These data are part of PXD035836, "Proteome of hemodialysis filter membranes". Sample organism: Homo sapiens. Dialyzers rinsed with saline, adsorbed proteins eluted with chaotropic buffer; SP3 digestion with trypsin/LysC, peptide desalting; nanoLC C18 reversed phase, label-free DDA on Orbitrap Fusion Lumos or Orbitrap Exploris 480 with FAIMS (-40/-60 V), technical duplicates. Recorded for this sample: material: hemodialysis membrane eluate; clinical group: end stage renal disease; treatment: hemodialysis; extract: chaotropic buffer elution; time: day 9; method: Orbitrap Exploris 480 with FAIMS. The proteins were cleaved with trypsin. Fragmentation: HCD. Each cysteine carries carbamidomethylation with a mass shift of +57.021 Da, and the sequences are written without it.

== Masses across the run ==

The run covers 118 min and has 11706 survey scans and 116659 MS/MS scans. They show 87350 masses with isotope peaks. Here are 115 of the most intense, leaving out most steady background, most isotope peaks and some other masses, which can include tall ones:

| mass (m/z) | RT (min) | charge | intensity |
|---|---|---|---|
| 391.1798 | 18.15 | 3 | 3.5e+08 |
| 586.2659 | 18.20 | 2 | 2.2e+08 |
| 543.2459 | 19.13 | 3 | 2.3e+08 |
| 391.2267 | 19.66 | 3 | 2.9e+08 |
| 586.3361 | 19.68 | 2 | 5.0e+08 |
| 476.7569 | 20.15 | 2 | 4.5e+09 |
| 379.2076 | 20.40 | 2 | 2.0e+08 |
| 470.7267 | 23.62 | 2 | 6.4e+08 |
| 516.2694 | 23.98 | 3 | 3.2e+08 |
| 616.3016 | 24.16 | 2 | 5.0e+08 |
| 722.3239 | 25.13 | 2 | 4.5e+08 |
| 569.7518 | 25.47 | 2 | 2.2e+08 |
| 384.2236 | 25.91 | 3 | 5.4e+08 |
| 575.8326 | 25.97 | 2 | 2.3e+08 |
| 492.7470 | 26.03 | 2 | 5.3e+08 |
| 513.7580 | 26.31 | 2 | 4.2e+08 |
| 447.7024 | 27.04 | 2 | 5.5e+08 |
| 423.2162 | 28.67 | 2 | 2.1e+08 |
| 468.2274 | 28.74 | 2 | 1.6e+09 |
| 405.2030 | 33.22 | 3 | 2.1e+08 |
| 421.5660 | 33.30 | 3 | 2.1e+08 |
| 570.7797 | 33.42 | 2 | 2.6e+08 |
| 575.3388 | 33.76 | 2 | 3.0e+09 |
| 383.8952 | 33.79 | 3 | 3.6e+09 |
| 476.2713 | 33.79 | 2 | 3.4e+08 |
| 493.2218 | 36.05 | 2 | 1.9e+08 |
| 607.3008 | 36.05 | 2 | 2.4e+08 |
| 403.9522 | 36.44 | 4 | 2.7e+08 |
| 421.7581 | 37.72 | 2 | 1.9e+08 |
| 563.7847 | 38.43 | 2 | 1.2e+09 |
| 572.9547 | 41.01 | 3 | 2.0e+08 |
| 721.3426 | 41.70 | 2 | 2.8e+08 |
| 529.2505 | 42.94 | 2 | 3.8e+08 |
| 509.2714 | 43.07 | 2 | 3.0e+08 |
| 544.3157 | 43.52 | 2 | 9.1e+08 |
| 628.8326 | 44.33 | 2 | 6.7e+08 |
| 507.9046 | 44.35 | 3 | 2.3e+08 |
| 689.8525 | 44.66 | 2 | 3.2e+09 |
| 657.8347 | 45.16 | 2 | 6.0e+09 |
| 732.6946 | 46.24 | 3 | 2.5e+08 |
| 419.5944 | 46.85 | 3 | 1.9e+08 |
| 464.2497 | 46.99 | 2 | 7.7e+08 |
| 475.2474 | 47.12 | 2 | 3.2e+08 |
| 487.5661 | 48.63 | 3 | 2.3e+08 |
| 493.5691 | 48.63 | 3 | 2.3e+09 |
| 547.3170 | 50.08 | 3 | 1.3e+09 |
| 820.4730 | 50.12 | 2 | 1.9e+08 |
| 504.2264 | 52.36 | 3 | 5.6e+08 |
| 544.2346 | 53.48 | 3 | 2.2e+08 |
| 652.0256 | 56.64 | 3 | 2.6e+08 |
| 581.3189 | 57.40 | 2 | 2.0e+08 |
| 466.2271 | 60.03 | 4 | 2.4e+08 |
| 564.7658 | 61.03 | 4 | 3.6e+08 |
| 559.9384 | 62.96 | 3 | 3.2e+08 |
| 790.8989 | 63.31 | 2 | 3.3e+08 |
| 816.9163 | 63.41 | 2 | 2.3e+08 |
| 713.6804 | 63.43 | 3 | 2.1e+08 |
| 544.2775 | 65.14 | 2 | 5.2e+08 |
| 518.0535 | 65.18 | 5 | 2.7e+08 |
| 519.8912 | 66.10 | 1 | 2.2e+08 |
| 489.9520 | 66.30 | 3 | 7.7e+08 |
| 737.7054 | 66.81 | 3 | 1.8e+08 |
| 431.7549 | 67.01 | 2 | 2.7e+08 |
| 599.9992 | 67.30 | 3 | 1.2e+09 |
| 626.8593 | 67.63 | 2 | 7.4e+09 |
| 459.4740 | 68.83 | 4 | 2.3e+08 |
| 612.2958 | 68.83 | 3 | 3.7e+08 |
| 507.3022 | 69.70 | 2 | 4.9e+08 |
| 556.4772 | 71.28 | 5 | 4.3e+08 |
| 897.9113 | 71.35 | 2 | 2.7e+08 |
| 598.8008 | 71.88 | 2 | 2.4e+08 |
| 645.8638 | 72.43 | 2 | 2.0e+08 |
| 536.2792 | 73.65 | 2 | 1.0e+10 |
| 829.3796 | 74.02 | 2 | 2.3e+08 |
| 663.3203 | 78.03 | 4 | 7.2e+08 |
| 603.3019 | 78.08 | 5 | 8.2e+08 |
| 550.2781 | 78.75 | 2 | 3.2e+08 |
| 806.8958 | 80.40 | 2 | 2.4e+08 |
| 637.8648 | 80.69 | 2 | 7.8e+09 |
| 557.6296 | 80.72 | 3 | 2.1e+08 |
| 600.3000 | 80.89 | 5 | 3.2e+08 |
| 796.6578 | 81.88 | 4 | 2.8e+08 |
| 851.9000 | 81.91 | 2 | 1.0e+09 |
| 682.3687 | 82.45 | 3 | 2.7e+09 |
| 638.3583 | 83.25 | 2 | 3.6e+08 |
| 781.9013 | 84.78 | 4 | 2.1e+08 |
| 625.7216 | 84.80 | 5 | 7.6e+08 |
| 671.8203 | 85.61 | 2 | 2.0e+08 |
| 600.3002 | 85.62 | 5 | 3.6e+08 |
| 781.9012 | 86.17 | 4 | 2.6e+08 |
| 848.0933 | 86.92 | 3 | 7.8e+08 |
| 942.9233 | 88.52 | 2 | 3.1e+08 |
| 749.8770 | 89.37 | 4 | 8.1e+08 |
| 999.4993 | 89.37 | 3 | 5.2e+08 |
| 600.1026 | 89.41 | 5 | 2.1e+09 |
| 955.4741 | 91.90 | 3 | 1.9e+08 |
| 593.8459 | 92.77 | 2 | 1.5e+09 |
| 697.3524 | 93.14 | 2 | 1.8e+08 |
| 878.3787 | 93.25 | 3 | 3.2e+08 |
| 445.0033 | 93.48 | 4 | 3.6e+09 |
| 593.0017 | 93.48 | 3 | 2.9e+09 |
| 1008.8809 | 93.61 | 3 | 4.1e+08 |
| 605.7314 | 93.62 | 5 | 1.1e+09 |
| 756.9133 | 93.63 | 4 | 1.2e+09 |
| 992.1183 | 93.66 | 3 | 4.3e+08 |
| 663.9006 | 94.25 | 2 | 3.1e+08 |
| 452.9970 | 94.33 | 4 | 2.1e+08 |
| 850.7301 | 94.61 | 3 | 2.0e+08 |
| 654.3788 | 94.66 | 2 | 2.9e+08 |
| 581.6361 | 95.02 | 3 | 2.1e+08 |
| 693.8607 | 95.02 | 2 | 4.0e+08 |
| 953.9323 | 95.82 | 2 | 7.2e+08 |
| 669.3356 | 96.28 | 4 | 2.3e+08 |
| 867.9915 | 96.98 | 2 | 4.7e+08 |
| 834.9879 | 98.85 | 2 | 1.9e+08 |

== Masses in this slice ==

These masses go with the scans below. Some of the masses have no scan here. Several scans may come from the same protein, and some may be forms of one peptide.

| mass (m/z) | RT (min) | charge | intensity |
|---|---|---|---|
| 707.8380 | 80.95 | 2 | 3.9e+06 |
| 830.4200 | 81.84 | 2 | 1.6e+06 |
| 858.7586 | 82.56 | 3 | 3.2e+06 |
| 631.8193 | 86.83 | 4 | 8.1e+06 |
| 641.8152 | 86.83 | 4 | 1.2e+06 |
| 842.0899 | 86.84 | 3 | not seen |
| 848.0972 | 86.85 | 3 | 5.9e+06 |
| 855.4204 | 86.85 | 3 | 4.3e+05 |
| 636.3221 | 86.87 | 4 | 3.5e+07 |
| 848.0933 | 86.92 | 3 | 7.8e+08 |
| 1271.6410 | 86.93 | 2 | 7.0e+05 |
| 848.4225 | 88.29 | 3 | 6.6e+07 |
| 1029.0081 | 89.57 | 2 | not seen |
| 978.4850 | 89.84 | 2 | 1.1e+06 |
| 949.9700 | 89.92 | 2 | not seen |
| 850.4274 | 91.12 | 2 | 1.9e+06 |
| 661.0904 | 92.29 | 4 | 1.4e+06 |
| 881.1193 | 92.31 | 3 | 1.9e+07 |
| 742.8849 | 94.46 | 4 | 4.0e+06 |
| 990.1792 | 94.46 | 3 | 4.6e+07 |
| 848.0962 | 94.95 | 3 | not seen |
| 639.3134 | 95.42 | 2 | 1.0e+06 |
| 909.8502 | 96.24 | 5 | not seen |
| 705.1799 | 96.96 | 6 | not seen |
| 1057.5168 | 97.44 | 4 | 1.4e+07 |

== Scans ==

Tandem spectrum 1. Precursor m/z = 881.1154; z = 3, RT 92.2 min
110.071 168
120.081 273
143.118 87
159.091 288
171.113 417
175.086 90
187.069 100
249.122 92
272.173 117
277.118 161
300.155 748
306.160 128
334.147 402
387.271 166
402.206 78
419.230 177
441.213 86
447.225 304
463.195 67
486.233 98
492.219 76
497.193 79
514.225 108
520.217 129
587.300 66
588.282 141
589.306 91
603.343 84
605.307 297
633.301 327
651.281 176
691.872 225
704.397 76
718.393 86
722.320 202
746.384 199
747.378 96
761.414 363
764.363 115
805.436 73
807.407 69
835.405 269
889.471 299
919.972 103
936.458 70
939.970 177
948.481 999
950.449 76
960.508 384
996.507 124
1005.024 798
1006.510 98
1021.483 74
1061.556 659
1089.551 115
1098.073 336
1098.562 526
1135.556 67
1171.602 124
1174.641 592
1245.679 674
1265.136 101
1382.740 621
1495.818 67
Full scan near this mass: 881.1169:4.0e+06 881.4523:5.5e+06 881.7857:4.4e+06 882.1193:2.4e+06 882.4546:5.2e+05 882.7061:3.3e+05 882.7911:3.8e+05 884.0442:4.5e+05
Ranked matches:
1) LGEFWLGNDNIHALTAQGTSELRV | 99%
Protein: Ficolin-2 (FCN2, Q15485)
Annotation: 948.481 y18^2+; 1005.024 y19^2+; 300.155 b3; 1245.679 y12; 1061.556 y10; 1382.740 y13; 1174.641 y11; 171.113 b2; 960.508 y9; 761.414 y7; 1098.073 y20^2+; 633.301 b5; 447.225 b4; 889.471 y8; 605.307 a5; 159.091 imm(W); 120.081 imm(F); 691.872 y13^2+; 746.384 b6; 419.230 a4; 939.970 y18-NH3^2+; 110.071 imm(H); 387.271 y3; 277.118 internal EF; 520.217 internal GEFW; 996.507 y19-NH3^2+; 1171.602 y21^2+; 1089.551 y20-NH3^2+; 919.972 y17^2+; 249.122 internal EF-CO; 143.118 a2; 718.393 a6; 603.343 y5; 704.397 y6; 805.436 y15^2+; 463.195 internal EFW; 1495.818 y14

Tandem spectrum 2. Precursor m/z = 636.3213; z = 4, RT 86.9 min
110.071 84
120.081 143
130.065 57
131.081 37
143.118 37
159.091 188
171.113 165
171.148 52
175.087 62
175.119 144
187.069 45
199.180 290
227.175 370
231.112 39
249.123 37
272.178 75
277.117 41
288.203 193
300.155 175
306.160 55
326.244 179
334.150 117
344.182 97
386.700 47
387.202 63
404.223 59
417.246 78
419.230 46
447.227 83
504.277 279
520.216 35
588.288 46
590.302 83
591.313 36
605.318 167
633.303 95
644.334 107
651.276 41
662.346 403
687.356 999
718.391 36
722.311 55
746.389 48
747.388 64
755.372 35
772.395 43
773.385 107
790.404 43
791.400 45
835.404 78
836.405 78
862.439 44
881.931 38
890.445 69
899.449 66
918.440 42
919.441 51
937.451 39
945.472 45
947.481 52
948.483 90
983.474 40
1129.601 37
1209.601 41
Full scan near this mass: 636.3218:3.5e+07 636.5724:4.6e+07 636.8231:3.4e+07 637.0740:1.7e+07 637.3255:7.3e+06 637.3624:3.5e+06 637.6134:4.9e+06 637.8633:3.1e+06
Relative to scan 1, the neutral mass is about 99.07 Da lighter. Shared peaks include that scan's b2, b3, b4, b5 and b6. Moved by the same mass: that scan's y3 to 288.203 (y2 here), y5 to 504.277 (y4 here), y6 to 605.318 (y5 here), y7 to 662.346 (y6 here), y8 to 790.404 (y7 here).
Ranked matches:
1) LGEFWLGNDNIHALTAQGTSELR | 99%
Protein: Ficolin-2 (FCN2, Q15485)
Annotation: 662.346 y6; 504.277 y4; 288.203 y2; 159.091 imm(W); 300.155 b3; 605.318 y5; 171.113 b2; 175.119 y1; 120.081 imm(F); 644.334 y6-H2O; 773.385 y7-NH3; 633.303 b5; 110.071 imm(H); 447.227 b4; 417.246 y3; 899.449 b8-H2O; 747.388 y14-NH3^2+; 746.389 b6; 386.700 y7-H2O^2+; 419.230 a4; 790.404 y7; 772.395 y7-H2O; 277.117 internal EF; 143.118 a2; 249.123 internal EF-CO; 718.391 a6; 520.216 internal GEFW

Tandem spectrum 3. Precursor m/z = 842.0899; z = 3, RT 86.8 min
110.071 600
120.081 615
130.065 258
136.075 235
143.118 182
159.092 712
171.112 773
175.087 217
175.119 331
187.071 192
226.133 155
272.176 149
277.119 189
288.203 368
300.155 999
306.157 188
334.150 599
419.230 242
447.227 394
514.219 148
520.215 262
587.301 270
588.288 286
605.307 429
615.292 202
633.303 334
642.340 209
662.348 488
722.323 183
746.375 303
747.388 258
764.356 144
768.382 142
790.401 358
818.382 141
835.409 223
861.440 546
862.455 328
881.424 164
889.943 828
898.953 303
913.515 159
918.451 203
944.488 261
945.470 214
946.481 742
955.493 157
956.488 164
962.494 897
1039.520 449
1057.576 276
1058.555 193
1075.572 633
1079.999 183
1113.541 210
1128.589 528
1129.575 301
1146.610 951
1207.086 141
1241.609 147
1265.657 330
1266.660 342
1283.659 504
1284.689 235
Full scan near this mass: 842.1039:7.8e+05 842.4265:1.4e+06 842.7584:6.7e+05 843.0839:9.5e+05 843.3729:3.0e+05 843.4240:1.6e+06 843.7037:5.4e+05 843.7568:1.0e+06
Against scan 2, the neutral mass is about 18.01 Da lighter. The peaks in common include scan 2's b3, b4, b5, b6, y1, y2, y6 and y7.
Ranked matches:
1) LGEFWLGND(-18.01)NIHALTAQGTSELR | 80%
Protein: Ficolin-2 (FCN2, Q15485), if the peptide is right
Annotation: 300.155 b3; 1146.610 y11; 962.494 y9; 889.943 y17^2+; 171.112 b2; 946.481 y18^2+; 159.092 imm(W); 1075.572 y10; 120.081 imm(F); 110.071 imm(H); 861.440 y8; 1128.589 y11-H2O; 1283.659 y12; 662.348 y6; 1039.520 y19^2+; 605.307 a5; 447.227 b4; 288.203 y2; 790.401 y7; 1266.660 y12-NH3; 633.303 b5; 175.119 y1; 1265.657 y12-H2O; 746.375 b6; 1129.575 y11-NH3; 588.288 y5-NH3; 1057.576 y10-H2O; 520.215 internal GEFW; 944.488 y9-H2O; 747.388 y14-NH3^2+; 419.230 a4; 945.470 y9-NH3; 642.340 y12^2+; 615.292 b5-H2O; 1058.555 y10-NH3; 187.071 internal GE; 277.119 internal EF; 143.118 a2; 881.424 y17-NH3^2+; 1241.609 b11

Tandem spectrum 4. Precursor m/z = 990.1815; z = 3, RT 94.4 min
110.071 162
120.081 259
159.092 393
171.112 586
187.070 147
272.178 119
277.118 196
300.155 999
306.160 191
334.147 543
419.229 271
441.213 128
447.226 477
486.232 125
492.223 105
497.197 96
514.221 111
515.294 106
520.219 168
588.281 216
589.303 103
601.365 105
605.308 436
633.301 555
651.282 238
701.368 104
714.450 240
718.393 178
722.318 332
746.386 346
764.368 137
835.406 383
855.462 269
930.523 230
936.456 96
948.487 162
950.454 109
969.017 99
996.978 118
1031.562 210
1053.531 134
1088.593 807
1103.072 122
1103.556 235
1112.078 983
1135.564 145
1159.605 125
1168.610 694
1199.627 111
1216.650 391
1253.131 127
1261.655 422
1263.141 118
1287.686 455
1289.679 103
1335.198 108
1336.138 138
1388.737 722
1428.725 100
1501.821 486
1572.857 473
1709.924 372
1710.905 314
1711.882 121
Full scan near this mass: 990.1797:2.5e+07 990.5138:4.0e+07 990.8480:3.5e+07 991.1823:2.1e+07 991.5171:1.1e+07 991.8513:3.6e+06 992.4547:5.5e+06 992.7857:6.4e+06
Compared with scan 1, this peptide measures about 327.20 Da heavier. Recurring here: scan 1's b2, b3, b4, b5 and b6. Moved by the same mass: scan 1's y5 to 930.523 (y8 here), y7 to 1088.593 (y10 here), y8 to 1216.650 (y11 here), y9 to 1287.686 (y12 here), y10 to 1388.737 (y13 here).
Ranked matches:
1) LGEFWLGNDNIHALTAQGTSELRVDLV | 99%
Protein: Ficolin-2 (FCN2, Q15485)
Annotation: 300.155 b3; 1112.078 y21^2+; 1088.593 y10; 1388.737 y13; 1168.610 y22^2+; 171.112 b2; 633.301 b5; 1501.821 y14; 447.226 b4; 1572.857 y15; 1287.686 y12; 605.308 a5; 1261.655 y23^2+; 159.092 imm(W); 1216.650 y11; 1709.924 y16; 746.386 b6; 419.229 a4; 855.462 y16^2+; 120.081 imm(F); 714.450 y6; 1103.556 y21-NH3^2+; 930.523 y8; 277.118 internal EF; 718.393 a6; 520.219 internal GEFW; 110.071 imm(H); 187.070 internal GE; 1253.131 y23-NH3^2+; 1159.605 y22-H2O^2+; 1103.072 y21-H2O^2+; 1199.627 y11-NH3; 601.365 y5; 969.017 y18^2+

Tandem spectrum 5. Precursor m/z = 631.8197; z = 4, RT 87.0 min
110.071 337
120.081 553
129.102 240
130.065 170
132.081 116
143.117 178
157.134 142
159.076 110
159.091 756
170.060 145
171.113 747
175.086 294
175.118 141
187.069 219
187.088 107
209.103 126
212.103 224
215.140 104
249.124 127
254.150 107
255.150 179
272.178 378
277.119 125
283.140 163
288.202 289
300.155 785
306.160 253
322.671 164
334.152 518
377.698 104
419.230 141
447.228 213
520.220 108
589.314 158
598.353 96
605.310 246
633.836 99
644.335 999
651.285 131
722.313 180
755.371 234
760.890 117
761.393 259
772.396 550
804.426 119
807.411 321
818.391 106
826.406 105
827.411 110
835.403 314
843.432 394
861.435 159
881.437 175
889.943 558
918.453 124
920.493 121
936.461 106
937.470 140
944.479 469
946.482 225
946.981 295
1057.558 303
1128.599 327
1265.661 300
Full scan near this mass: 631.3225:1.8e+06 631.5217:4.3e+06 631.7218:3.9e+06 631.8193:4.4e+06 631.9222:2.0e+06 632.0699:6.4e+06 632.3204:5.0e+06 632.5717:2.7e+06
Ranked matches:
1) LGEFWLGNDNIHALTAQGT(-18.01)SELR | 40%
2) LGEFWLGNDNIHALTAQGTS(-18.01)ELR | 25%
3) LGEFWLGNDNIHALTAQGTSE(-18.01)LR | 20%
Too few site-determining ions to place the modification firmly.
Protein: Ficolin-2 (FCN2, Q15485)
Annotation for the first candidate: 644.335 y6; 300.155 b3; 159.091 imm(W); 171.113 b2; 889.943 y17^2+; 120.081 imm(F); 772.396 y7; 944.479 y9; 843.432 y8; 110.071 imm(H); 1128.599 y11; 1057.558 y10; 1265.661 y12; 946.981 y18^2+ iso1; 288.202 y2; 755.371 y7-NH3; 946.482 y18^2+; 447.228 b4; 143.117 a2; 881.437 y17-NH3^2+; 322.671 y6^2+; 861.435 y16^2+; 419.230 a4; 175.118 y1; 937.470 y18-H2O^2+; 249.124 internal EF-CO; 209.103 internal HA; 277.119 internal EF; 827.411 y8-NH3 iso1; 520.220 internal GEFW; 826.406 y8-NH3; 377.698 y7-H2O^2+; 215.140 internal LT

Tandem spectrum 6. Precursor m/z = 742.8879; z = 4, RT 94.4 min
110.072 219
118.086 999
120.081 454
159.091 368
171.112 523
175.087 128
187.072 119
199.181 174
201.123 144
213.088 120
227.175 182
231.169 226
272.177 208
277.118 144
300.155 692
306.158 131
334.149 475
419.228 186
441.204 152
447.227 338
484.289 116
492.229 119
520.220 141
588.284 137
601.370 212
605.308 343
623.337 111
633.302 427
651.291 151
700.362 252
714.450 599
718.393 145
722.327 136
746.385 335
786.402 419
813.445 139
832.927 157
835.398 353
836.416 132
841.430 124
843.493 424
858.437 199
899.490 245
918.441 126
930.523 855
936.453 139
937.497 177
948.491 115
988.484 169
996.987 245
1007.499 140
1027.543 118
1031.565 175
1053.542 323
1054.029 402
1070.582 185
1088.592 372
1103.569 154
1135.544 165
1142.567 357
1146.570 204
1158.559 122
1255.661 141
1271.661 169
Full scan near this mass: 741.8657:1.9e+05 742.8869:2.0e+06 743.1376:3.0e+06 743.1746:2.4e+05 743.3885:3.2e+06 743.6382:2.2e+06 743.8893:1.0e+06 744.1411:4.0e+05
The same neutral mass as scan 4, in a different charge state and at about the same time. Recurring here: scan 4's b3, b4, b5, b6, y5, y6, y8 and y10.
Ranked matches:
1) LGEFWLGNDNIHALTAQGTSELRVDLV | 99%
Protein: Ficolin-2 (FCN2, Q15485)
Annotation: 118.086 y1; 930.523 y8; 300.155 b3; 714.450 y6; 171.112 b2; 120.081 imm(F); 633.302 b5; 843.493 y7; 1088.592 y10; 159.091 imm(W); 605.308 a5; 447.227 b4; 746.385 b6; 231.169 y2; 110.072 imm(H); 601.370 y5; 419.228 a4; 1070.582 y10-H2O; 1031.565 y9; 718.393 a6; 277.118 internal EF; 520.220 internal GEFW; 187.072 internal GE; 484.289 internal LRVD

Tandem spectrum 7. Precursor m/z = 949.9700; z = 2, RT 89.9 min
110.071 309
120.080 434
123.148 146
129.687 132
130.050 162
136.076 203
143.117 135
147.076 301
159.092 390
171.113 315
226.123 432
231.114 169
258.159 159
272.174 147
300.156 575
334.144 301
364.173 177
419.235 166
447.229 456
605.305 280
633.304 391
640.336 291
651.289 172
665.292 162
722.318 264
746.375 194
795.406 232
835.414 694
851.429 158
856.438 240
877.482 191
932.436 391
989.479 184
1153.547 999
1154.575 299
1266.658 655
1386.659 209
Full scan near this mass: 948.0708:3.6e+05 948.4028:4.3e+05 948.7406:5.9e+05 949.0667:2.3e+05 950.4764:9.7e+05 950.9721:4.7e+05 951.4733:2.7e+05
Against scan 2, this peptide measures about 643.33 Da lighter. Shared peaks include scan 2's b2, b3, b4, b5 and b6. Shifted by that mass: that scan's y7 to 147.076 (y1 here).
Ranked matches:
1) LGEFWLGNDNIHALTAQ | 90%
Protein: Ficolin-2 (FCN2, Q15485) (or a close relative)
Annotation: 1153.547 y11; 1266.658 y12; 300.156 b3; 447.229 b4; 120.080 imm(F); 633.304 b5; 159.092 imm(W); 171.113 b2; 110.071 imm(H); 147.076 y1; 640.336 y6; 605.305 a5; 746.375 b6; 130.050 y1-NH3; 143.117 a2

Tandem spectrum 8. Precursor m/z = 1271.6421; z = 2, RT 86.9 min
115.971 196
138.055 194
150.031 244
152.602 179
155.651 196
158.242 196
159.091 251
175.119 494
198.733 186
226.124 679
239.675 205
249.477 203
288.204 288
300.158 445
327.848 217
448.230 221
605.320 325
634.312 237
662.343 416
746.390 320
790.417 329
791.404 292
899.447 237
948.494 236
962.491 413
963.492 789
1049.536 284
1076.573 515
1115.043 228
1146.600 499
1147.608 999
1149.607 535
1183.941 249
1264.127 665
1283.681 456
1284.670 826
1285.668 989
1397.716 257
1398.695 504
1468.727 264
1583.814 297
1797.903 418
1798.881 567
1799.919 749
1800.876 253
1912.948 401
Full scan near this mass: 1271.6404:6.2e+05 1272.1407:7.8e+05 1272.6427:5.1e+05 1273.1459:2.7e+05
The same neutral mass as scan 2, in a different charge state and at about the same time. Recurring here: scan 2's b3, b6, y1, y2, y5, y6 and y7.
Ranked matches:
1) LGEFWLGNDNIHALTAQGTSELR | 90%
Protein: Ficolin-2 (FCN2, Q15485)
Annotation: 1146.600 y11; 175.119 y1; 1283.681 y12; 300.158 b3; 662.343 y6; 962.491 y9; 790.417 y7; 605.320 y5; 746.390 b6; 288.204 y2; 159.091 imm(W); 899.447 b8-H2O

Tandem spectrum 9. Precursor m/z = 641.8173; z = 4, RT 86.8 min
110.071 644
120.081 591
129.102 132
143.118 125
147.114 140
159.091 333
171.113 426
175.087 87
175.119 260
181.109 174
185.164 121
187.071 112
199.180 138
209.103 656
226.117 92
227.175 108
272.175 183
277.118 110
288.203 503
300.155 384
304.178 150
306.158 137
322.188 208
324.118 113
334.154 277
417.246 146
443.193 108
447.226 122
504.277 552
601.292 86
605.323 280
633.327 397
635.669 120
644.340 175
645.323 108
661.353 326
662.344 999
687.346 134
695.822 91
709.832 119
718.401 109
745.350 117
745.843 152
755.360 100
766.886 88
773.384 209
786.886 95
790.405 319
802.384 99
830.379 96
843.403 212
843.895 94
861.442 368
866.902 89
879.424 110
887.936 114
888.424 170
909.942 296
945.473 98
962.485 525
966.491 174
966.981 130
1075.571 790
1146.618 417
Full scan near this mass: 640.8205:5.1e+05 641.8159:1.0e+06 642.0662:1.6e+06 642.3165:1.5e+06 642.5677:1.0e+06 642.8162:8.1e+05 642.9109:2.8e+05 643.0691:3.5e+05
Relative to scan 8, the neutral mass is about 21.97 Da heavier. Shared peaks include scan 8's b3, y1, y2, y5, y6, y7, y9 and y11.
Ranked matches:
1) LGEFWLGNDNIHALTAQGTSELR + a sodium ion in place of a proton (+21.982 Da) (site open) | 90%
Protein: Ficolin-2 (FCN2, Q15485)
Annotation: 662.344 y6; 1075.571 y10; 209.103 internal HA; 110.071 imm(H); 120.081 imm(F); 504.277 y4; 962.485 y9; 288.203 y2; 171.113 b2; 1146.618 y11; 633.327 y12-H2O^2+; 300.155 b3; 861.442 y8; 159.091 imm(W); 790.405 y7; 909.942 y17^2+; 605.323 y5; 334.154 internal FW; 175.119 y1; 843.403 b15-H2O^2+; 773.384 y7-NH3; 322.188 internal IHA; 644.340 y6-H2O; 966.491 y18^2+; 181.109 internal HA-CO; 417.246 y3; 306.158 internal FW-CO; 143.118 a2; 447.226 b4; 709.832 b12^2+; 745.350 b13^2+; 887.936 b16^2+; 187.071 internal GE; 879.424 b16-NH3^2+; 277.118 internal EF; 645.323 y6-NH3; 945.473 y9-NH3; 843.895 b15-NH3^2+

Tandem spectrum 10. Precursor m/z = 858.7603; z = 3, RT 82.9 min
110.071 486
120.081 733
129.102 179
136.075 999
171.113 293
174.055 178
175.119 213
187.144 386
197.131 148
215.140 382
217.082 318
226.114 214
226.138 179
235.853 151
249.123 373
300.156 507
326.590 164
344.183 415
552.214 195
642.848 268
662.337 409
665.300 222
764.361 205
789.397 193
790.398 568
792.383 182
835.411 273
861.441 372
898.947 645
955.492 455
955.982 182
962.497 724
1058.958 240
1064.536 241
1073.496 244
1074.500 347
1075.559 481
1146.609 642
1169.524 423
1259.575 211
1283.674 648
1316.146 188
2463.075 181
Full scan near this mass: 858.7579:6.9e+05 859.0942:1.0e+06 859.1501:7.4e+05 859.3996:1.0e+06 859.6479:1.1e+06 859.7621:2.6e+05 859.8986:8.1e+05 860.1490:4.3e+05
Against scan 8, this peptide measures about 31.99 Da heavier. The peaks in common include scan 8's b3, y1, y6, y9, y11 and y12.
Ranked matches:
1) LGEFW(+31.99)LGNDNIHALTAQGTSELR | 90%
Protein: Ficolin-2 (FCN2, Q15485)
Annotation: 120.081 imm(F); 962.497 y9; 1283.674 y12; 898.947 y17^2+; 1146.609 y11; 790.398 y7; 300.156 b3; 110.071 imm(H); 1075.559 y10; 955.492 y18^2+; 662.337 y6; 187.144 internal LT-CO; 215.140 internal LT; 861.441 y8; 217.082 internal SE; 171.113 b2; 835.411 b7; 1064.536 y19^2+; 665.300 b5; 175.119 y1; 552.214 internal GEFW(+31.99); 197.131 internal LT-H2O

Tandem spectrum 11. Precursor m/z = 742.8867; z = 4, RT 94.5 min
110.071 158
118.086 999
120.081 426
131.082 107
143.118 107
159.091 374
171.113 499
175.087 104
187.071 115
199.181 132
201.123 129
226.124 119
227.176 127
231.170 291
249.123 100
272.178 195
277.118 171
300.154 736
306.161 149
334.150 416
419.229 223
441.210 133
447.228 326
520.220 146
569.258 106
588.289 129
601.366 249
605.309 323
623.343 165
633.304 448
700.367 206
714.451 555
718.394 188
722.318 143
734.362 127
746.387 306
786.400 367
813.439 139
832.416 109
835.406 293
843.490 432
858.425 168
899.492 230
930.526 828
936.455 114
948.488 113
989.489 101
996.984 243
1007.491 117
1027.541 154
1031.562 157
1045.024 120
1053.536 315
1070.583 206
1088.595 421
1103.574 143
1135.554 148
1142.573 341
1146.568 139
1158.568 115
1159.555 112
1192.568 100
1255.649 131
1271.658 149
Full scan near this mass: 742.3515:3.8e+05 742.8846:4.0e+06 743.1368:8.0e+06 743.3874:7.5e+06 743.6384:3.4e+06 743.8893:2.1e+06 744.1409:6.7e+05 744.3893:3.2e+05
Same precursor as scan 6 and at about the same time. Shared peaks include that scan's b6, y1, y2, y5, y6, y7, y8 and y10.
Ranked matches:
1) LGEFWLGNDNIHALTAQGTSELRVDLV | 99%
Protein: Ficolin-2 (FCN2, Q15485)
Annotation: 118.086 y1; 930.526 y8; 300.154 b3; 714.451 y6; 171.113 b2; 633.304 b5; 843.490 y7; 120.081 imm(F); 1088.595 y10; 159.091 imm(W); 447.228 b4; 605.309 a5; 746.387 b6; 231.170 y2; 601.366 y5; 419.229 a4; 1070.583 y10-H2O; 718.394 a6; 277.118 internal EF; 110.071 imm(H); 520.220 internal GEFW; 187.071 internal GE; 832.416 b15-H2O^2+; 143.118 a2; 249.123 internal EF-CO

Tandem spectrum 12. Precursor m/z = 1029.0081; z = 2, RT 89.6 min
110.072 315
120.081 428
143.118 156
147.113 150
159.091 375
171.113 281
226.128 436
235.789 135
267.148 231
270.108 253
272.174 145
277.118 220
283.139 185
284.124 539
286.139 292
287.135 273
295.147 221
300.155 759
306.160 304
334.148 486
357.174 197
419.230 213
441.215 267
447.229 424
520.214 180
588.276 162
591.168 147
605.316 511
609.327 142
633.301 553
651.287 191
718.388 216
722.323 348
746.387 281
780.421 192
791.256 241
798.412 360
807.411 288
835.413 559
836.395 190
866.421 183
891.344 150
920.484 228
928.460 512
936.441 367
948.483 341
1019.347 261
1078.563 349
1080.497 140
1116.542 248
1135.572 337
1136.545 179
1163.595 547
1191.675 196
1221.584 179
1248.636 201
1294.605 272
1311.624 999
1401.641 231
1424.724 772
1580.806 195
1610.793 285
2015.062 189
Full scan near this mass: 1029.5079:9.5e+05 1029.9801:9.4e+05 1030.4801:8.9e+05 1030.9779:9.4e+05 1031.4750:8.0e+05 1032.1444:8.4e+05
Relative to scan 7, this peptide measures about 158.08 Da heavier. Shared peaks include that scan's b2, b3, b4, b5 and b6. Moved by the same mass: that scan's y6 to 798.412 (y8 here), y11 to 1311.624 (y13 here), y12 to 1424.724 (y14 here).
Ranked matches:
1) LGEFWLGNDNIHALTAQGT | 90%
Protein: Ficolin-2 (FCN2, Q15485)
Annotation: 1311.624 y13; 1424.724 y14; 300.155 b3; 633.301 b5; 120.081 imm(F); 447.229 b4; 159.091 imm(W); 798.412 y8; 110.072 imm(H); 1610.793 y15; 171.113 b2; 746.387 b6; 287.135 y3-H2O; 1294.605 y13-NH3; 718.388 a6; 419.230 a4; 1580.806 b14; 143.118 a2

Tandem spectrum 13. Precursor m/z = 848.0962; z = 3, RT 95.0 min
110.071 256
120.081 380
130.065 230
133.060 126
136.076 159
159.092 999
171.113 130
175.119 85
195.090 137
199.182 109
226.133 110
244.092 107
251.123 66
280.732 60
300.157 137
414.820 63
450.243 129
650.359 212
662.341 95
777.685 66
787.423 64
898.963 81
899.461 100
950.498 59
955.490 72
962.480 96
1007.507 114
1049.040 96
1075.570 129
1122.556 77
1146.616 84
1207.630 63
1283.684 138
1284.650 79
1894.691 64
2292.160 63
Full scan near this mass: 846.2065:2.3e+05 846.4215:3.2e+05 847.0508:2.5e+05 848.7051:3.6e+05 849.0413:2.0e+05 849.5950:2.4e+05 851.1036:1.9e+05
The same neutral mass as scan 8, at another charge, but 8 min later. Recurring here: scan 8's b3, y1, y6, y9, y11 and y12.
Ranked matches:
1) LGEFWLGNDNIHALTAQGTSELR | 90%
Protein: Ficolin-2 (FCN2, Q15485)
Annotation: 159.092 imm(W); 120.081 imm(F); 110.071 imm(H); 1283.684 y12; 300.157 b3; 171.113 b2; 1075.570 y10; 899.461 y17^2+ iso1; 962.480 y9; 662.341 y6; 175.119 y1; 1146.616 y11; 898.963 y17^2+; 955.490 y18^2+

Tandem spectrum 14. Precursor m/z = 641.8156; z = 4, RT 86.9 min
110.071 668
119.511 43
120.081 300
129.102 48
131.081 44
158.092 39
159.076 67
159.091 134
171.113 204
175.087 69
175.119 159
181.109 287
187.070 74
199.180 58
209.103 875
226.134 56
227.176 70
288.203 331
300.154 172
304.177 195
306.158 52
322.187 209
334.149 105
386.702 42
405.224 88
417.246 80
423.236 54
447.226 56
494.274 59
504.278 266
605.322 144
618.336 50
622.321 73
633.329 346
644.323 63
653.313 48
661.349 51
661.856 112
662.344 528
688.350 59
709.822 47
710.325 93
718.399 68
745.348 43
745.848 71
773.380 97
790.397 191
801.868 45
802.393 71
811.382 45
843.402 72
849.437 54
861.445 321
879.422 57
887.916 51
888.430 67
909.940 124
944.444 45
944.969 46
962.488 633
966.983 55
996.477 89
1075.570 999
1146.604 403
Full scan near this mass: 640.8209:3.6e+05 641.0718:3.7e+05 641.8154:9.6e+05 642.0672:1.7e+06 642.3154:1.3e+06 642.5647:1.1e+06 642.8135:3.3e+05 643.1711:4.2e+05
Same precursor as scan 9 and at about the same time. The peaks in common include scan 9's y5, y6, y7, y8, y9, y10, y11 and y17^2+.
Ranked matches:
1) LGEFWLGNDNIHALTAQGTSELR, carrying a sodium ion in place of a proton (+21.982 Da) at an undetermined site | 90%
Protein: Ficolin-2 (FCN2, Q15485)
Annotation: 1075.570 y10; 209.103 internal HA; 110.071 imm(H); 962.488 y9; 662.344 y6; 1146.604 y11; 633.329 y12-H2O^2+; 288.203 y2; 861.445 y8; 120.081 imm(F); 181.109 internal HA-CO; 504.278 y4; 322.187 internal IHA; 171.113 b2; 790.397 y7; 300.154 b3; 175.119 y1; 605.322 y5; 159.091 imm(W); 909.940 y17^2+; 773.380 y7-NH3; 417.246 y3; 187.070 internal GE; 843.402 b15-H2O^2+; 745.848 b13^2+ iso1; 159.076 internal GT; 879.422 b16-NH3^2+; 447.226 b4; 423.236 internal HALT; 887.916 b16^2+; 709.822 b12^2+; 131.081 internal GT-CO; 745.348 b13^2+; 386.702 y7-H2O^2+; 158.092 y1-NH3

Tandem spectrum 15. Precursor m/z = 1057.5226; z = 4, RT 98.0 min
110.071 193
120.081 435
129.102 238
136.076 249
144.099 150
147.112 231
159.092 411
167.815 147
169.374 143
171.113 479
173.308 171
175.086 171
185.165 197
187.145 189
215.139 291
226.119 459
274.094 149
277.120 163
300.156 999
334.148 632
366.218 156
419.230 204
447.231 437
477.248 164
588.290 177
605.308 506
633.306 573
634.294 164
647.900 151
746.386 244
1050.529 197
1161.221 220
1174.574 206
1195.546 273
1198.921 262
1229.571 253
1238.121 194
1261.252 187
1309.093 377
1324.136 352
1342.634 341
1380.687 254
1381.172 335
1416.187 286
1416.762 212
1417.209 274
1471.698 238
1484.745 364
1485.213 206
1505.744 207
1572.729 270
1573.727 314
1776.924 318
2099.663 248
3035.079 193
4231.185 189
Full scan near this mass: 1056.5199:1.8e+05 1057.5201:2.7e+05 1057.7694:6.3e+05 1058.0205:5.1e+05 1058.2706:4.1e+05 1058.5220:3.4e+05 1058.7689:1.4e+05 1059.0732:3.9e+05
Ranked matches:
1) LGEFWLGNDNIHALTAQGTSELRVDLVDFEDN(+0.98)YQFAK | 40%
2) LGEFWLGNDNIHALTAQ(+0.98)GTSELRVDLVDFEDNYQFAK | 20%
3) LGEFWLGNDNIHALTAQGTSELRVDLVDFEDNYQ(+0.98)FAK | 20%
Too few site-determining ions to place the modification firmly.
Protein: Ficolin-2 (FCN2, Q15485), if the peptide is right
Annotation for the first candidate: 300.156 b3; 633.306 b5; 605.308 a5; 171.113 b2; 447.231 b4; 120.081 imm(F); 159.092 imm(W); 1484.745 y26^2+; 1324.136 y23^2+; 215.139 internal LT; 1416.187 y25^2+; 1417.209 b26-H2O^2+; 1198.921 y32^3+; 1380.687 y24^2+; 1229.571 y21-NH3^2+; 136.076 imm(Y); 746.386 b6; 129.102 y1-H2O; 1471.698 y12-H2O; 147.112 y1; 1161.221 y31^3+; 419.230 a4; 110.071 imm(H); 187.145 internal LT-CO; 277.120 internal EF

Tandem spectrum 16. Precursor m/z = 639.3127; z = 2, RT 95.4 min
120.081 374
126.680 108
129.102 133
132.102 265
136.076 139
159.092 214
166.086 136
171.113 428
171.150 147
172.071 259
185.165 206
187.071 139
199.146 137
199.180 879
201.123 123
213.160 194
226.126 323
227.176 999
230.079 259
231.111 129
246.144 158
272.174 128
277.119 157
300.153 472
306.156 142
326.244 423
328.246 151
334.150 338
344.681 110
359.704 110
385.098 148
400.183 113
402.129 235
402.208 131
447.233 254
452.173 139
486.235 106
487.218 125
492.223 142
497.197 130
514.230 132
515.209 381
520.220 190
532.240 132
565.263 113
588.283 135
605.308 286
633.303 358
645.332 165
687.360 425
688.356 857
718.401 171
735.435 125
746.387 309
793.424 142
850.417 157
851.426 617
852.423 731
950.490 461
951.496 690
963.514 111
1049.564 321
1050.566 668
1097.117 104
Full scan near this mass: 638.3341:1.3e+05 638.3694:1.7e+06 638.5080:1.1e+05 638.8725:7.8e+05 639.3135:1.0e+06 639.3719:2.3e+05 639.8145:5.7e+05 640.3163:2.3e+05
Relative to scan 7, this peptide measures about 621.31 Da lighter. Shared peaks include that scan's b2, b3, b4, b5 and b6. Moved by the same mass: scan 7's y11 to 532.240 (y5 here), y12 to 645.332 (y6 here).
Ranked matches:
1) LGEFWLGNDNI | 99%
Protein: Ficolin-2 (FCN2, Q15485) (or a close relative)
Annotation: 300.153 b3; 171.113 b2; 515.209 y5-NH3; 120.081 imm(F); 633.303 b5; 746.387 b6; 605.308 a5; 132.102 y1; 447.233 b4; 159.092 imm(W); 520.220 internal GEFW; 645.332 y6; 246.144 y2; 532.240 y5; 514.230 y5-H2O; 400.183 internal LGND

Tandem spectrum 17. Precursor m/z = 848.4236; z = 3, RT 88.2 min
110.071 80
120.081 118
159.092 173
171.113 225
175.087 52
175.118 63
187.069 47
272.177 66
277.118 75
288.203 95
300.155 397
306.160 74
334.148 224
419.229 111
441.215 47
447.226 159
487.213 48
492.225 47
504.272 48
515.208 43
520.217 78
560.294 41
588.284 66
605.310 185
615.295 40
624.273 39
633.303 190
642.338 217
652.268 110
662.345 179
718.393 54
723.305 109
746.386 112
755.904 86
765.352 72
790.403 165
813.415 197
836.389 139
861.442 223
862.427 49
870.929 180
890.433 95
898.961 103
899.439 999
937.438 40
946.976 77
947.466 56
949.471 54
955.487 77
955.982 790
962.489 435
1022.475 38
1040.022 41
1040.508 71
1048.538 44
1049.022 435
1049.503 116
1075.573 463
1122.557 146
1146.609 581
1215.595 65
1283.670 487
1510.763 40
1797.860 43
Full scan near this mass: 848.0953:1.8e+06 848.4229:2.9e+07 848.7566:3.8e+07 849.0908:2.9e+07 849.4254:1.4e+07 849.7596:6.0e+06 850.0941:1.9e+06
Against scan 8, this peptide measures about 0.98 Da heavier. Recurring here: scan 8's b6, y1, y2, y6, y7, y9, y11 and y12.
Ranked matches:
1) LGEFWLGN(+0.98)DNIHALTAQGTSELR | 99%
Protein: Ficolin-2 (FCN2, Q15485)
Annotation: 899.439 y17^2+; 955.982 y18^2+; 1146.609 y11; 1283.670 y12; 1075.573 y10; 1049.022 y19^2+; 962.489 y9; 300.155 b3; 171.113 b2; 861.442 y8; 642.338 y12^2+; 813.415 y15^2+; 633.303 b5; 605.310 a5; 870.929 y16^2+; 662.345 y6; 159.092 imm(W); 790.403 y7; 447.226 b4; 1122.557 y20^2+; 120.081 imm(F); 746.386 b6; 419.229 a4; 288.203 y2; 890.433 y17-H2O^2+; 755.904 y14^2+; 110.071 imm(H); 520.217 internal GEFW; 946.976 y18-H2O^2+; 277.118 internal EF; 1040.508 y19-NH3^2+; 1215.595 y22^2+; 175.118 y1; 947.466 y18-NH3^2+; 718.393 a6; 504.272 y4; 187.069 internal GE; 1797.860 y17; 1040.022 y19-H2O^2+; 615.295 b5-H2O

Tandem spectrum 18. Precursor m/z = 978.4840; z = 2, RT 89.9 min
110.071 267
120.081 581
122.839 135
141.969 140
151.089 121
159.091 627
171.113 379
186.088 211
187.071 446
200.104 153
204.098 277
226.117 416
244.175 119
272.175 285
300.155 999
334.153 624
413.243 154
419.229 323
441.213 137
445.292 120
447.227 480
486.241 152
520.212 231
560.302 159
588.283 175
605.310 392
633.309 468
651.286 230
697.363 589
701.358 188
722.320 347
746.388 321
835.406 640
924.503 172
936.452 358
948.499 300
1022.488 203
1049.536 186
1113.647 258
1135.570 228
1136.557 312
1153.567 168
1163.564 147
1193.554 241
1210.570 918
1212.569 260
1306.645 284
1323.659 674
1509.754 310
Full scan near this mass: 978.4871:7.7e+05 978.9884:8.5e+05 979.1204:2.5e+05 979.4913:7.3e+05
Against scan 7, this peptide measures about 57.03 Da heavier. Shared peaks include that scan's b2, b3, b4, b5 and b6. Moved by the same mass: that scan's y1 to 204.098 (y2 here), y6 to 697.363 (y7 here), y11 to 1210.570 (y12 here), y12 to 1323.659 (y13 here).
Ranked matches:
1) LGEFWLGNDNIHALTAQG | 99%
Protein: Ficolin-2 (FCN2, Q15485) (or a close relative)
Annotation: 300.155 b3; 1210.570 y12; 1323.659 y13; 159.091 imm(W); 334.153 internal FW; 697.363 y7; 120.081 imm(F); 447.227 b4; 633.309 b5; 187.071 y2-NH3; 605.310 a5; 171.113 b2; 419.229 a4; 746.388 b6; 1509.754 y14; 1306.645 y13-NH3; 204.098 y2; 110.071 imm(H); 1193.554 y12-NH3; 1135.570 y11-H2O; 186.088 y2-H2O; 1022.488 y10-NH3; 924.503 y9; 1153.567 y11; 560.302 y6; 200.104 internal AQ

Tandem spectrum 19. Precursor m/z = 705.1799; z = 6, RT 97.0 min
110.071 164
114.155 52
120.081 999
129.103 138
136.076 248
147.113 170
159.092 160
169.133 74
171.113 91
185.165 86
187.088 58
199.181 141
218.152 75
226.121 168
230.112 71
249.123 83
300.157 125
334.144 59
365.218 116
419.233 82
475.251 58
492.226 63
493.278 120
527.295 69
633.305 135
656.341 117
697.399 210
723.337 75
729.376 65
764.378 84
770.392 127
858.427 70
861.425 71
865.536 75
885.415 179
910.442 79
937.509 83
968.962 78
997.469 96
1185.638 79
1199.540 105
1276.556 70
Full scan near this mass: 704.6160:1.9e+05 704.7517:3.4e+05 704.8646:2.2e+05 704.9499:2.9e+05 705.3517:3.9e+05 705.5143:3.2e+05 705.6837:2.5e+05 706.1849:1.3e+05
Relative to scan 4, the neutral mass is about 1257.51 Da heavier. The peaks in common include scan 4's b2, b3 and b5.
Ranked matches:
1) LGEFWLGNDNIHALTAQGTSELRVDLVDFEDNYQFAK | 90%
Protein: Ficolin-2 (FCN2, Q15485)
Annotation: 120.081 imm(F); 136.076 imm(Y); 885.415 y7; 147.113 y1; 110.071 imm(H); 159.092 imm(W); 129.103 y1-H2O; 633.305 b5; 770.392 y6; 300.157 b3; 493.278 y4; 656.341 y5; 365.218 y3; 171.113 b2; 218.152 y2; 1276.556 y10

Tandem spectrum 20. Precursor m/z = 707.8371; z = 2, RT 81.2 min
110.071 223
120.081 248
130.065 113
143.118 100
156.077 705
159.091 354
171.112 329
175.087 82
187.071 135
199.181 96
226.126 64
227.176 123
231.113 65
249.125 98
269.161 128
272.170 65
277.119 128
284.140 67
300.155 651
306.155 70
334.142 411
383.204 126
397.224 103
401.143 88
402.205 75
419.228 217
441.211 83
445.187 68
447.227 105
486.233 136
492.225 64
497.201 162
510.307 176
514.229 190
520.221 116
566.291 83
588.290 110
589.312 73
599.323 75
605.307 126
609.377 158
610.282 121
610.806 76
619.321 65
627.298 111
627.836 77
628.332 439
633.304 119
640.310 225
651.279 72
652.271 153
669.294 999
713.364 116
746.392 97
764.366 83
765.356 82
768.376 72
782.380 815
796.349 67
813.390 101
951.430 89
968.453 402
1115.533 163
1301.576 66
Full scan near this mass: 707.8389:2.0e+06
Compared with scan 16, this peptide measures about 137.05 Da heavier. The peaks in common include that scan's b2, b3, b4, b5 and b6. Shifted by that mass: that scan's y5 to 669.294 (y6 here), y6 to 782.380 (y7 here).
Ranked matches:
1) LGEFWLGNDNIH | 99%
Protein: Ficolin-2 (FCN2, Q15485) (or a close relative)
Annotation: 669.294 y6; 782.380 y7; 156.077 y1; 300.155 b3; 334.142 internal GEF; 968.453 y8; 159.091 imm(W); 171.112 b2; 120.081 imm(F); 110.071 imm(H); 419.228 a4; 1115.533 y9; 652.271 y6-NH3; 187.071 internal GE; 269.161 y2; 277.119 internal EF; 383.204 y3; 605.307 a5; 633.304 b5; 520.221 internal GEFW; 447.227 b4; 143.118 a2; 249.125 internal EF-CO; 746.392 b6; 951.430 y8-NH3; 401.143 internal GNDN; 764.366 y7-H2O; 765.356 y7-NH3; 651.279 y6-H2O; 1301.576 y11

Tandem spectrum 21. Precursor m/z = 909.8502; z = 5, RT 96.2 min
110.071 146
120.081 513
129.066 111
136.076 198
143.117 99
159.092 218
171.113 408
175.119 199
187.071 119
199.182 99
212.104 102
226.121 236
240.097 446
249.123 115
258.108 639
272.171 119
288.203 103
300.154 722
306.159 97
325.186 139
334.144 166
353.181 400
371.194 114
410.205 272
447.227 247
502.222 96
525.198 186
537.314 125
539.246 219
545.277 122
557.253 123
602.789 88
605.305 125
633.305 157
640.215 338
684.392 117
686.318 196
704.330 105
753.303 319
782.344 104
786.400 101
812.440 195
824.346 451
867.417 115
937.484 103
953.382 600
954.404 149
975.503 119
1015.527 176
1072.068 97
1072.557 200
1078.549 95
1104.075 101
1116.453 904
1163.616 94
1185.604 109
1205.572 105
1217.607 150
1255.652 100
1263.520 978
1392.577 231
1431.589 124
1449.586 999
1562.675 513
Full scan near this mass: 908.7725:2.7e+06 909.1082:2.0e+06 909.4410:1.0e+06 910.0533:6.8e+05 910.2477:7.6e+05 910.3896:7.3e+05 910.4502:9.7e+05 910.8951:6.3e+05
Against scan 19, the neutral mass is about 319.18 Da heavier. The peaks in common include scan 19's b2, b3 and b5. Shifted by that mass: that scan's y4 to 812.440 (y6 here), y5 to 975.503 (y7 here).
Ranked matches:
1) LGEFWLGNDNIHALTAQGTSELRVDLVDFEDNYQFAKYR | 90%
Protein: Ficolin-2 (FCN2, Q15485)
Annotation: 300.154 b3; 120.081 imm(F); 171.113 b2; 447.227 b4; 159.092 imm(W); 175.119 y1; 136.076 imm(Y); 812.440 y6; 633.305 b5; 110.071 imm(H); 537.314 y4; 605.305 a5; 545.277 y8^2+; 975.503 y7; 143.117 a2; 602.789 y9^2+

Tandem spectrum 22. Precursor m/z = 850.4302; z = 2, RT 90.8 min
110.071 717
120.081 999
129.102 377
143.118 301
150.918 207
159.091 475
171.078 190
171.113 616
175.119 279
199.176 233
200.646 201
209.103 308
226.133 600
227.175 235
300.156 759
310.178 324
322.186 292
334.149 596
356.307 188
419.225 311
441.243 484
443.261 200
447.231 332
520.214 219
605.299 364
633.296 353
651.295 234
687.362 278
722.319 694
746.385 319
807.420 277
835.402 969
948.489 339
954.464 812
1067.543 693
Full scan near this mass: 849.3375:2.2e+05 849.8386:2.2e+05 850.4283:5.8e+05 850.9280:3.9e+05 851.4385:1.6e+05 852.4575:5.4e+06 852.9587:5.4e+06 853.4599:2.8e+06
Relative to scan 7, this peptide measures about 199.08 Da lighter. Recurring here: scan 7's b2, b3, b4, b5 and b6. Moved by the same mass: that scan's y11 to 954.464 (y9 here).
Ranked matches:
1) LGEFWLGNDNIHALT | 90%
Protein: Ficolin-2 (FCN2, Q15485) (or a close relative)
Annotation: 120.081 imm(F); 954.464 y9; 300.156 b3; 110.071 imm(H); 1067.543 y10; 171.113 b2; 441.243 y4; 159.091 imm(W); 633.296 b5; 447.231 b4; 746.385 b6; 419.225 a4; 209.103 internal HA; 143.118 a2; 322.186 internal IHA

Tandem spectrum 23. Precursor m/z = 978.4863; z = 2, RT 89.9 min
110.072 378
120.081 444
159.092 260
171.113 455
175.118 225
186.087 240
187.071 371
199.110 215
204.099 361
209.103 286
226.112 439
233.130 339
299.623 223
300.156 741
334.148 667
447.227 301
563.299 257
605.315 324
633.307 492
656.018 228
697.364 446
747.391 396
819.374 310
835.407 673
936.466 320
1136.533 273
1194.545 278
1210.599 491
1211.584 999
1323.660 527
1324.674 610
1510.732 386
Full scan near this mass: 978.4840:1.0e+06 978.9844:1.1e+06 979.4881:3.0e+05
The same precursor as scan 18 and at about the same time. Shared peaks include scan 18's b2, b3, b4, b5, y2, y7 and y13.
Ranked matches:
1) LGEFWLGNDNIHALTAQG | 90%
Protein: Ficolin-2 (FCN2, Q15485) (or a close relative)
Annotation: 300.156 b3; 1324.674 y13 iso1; 1323.660 y13; 633.307 b5; 1210.599 y12; 171.113 b2; 697.364 y7; 120.081 imm(F); 110.072 imm(H); 187.071 y2-NH3; 204.099 y2; 447.227 b4; 209.103 internal HA; 1136.533 y11-NH3; 159.092 imm(W); 186.087 y2-H2O

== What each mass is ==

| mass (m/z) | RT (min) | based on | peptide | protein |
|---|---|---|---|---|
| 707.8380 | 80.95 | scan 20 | LGEFWLGNDNIH | FCN2 (or a close relative) |
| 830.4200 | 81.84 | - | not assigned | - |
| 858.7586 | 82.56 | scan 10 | LGEFW(+31.99)LGNDNIHALTAQGTSELR | FCN2 |
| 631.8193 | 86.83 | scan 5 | LGEFWLGNDNIHALTAQGT(-18.01)SELR (site uncertain) | FCN2 |
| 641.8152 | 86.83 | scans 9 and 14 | LGEFWLGNDNIHALTAQGTSELR with a sodium ion in place of a proton (+21.982 Da); the site is not settled | FCN2 |
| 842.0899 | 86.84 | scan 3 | LGEFWLGND(-18.01)NIHALTAQGTSELR (uncertain) | FCN2, if the peptide is right |
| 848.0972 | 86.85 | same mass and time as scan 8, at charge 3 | LGEFWLGNDNIHALTAQGTSELR | FCN2 |
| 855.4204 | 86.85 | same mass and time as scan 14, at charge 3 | LGEFWLGNDNIHALTAQGTSELR and a sodium ion in place of a proton (+21.982 Da), position not fixed by the fragments | FCN2 |
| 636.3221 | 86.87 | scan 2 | LGEFWLGNDNIHALTAQGTSELR | FCN2 |
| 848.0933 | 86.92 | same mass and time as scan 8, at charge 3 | LGEFWLGNDNIHALTAQGTSELR | FCN2 |
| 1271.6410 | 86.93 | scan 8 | LGEFWLGNDNIHALTAQGTSELR | FCN2 |
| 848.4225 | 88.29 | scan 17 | LGEFWLGN(+0.98)DNIHALTAQGTSELR | FCN2 |
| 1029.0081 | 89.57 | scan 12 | LGEFWLGNDNIHALTAQGT | FCN2 |
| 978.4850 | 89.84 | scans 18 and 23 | LGEFWLGNDNIHALTAQG | FCN2 (or a close relative) |
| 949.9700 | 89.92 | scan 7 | LGEFWLGNDNIHALTAQ | FCN2 (or a close relative) |
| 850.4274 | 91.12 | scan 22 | LGEFWLGNDNIHALT | FCN2 (or a close relative) |
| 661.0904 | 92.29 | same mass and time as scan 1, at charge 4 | LGEFWLGNDNIHALTAQGTSELRV | FCN2 |
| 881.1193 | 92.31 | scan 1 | LGEFWLGNDNIHALTAQGTSELRV | FCN2 |
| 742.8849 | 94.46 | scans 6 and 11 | LGEFWLGNDNIHALTAQGTSELRVDLV | FCN2 |
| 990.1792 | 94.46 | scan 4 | LGEFWLGNDNIHALTAQGTSELRVDLV | FCN2 |
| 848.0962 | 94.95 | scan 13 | LGEFWLGNDNIHALTAQGTSELR | FCN2 |
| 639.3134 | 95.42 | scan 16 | LGEFWLGNDNI | FCN2 (or a close relative) |
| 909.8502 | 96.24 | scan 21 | LGEFWLGNDNIHALTAQGTSELRVDLVDFEDNYQFAKYR | FCN2 |
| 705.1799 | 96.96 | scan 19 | LGEFWLGNDNIHALTAQGTSELRVDLVDFEDNYQFAK | FCN2 |
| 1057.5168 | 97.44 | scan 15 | LGEFWLGNDNIHALTAQGTSELRVDLVDFEDN(+0.98)YQFAK (only a guess) | FCN2, if the peptide is right |

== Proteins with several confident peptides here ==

- Scans 1, 2, 4, 5, 6, 7, 8, 9, 10, 11, 12, 13, 14, 16, 17, 18, 19, 20, 21, 22 and 23: 11 peptides of Ficolin-2 (FCN2, Q15485). These scans cover residues 170-208 of its 313 residues. 5 of the peptides could also come from a close relative. Scans 3 and 15 may belong here too.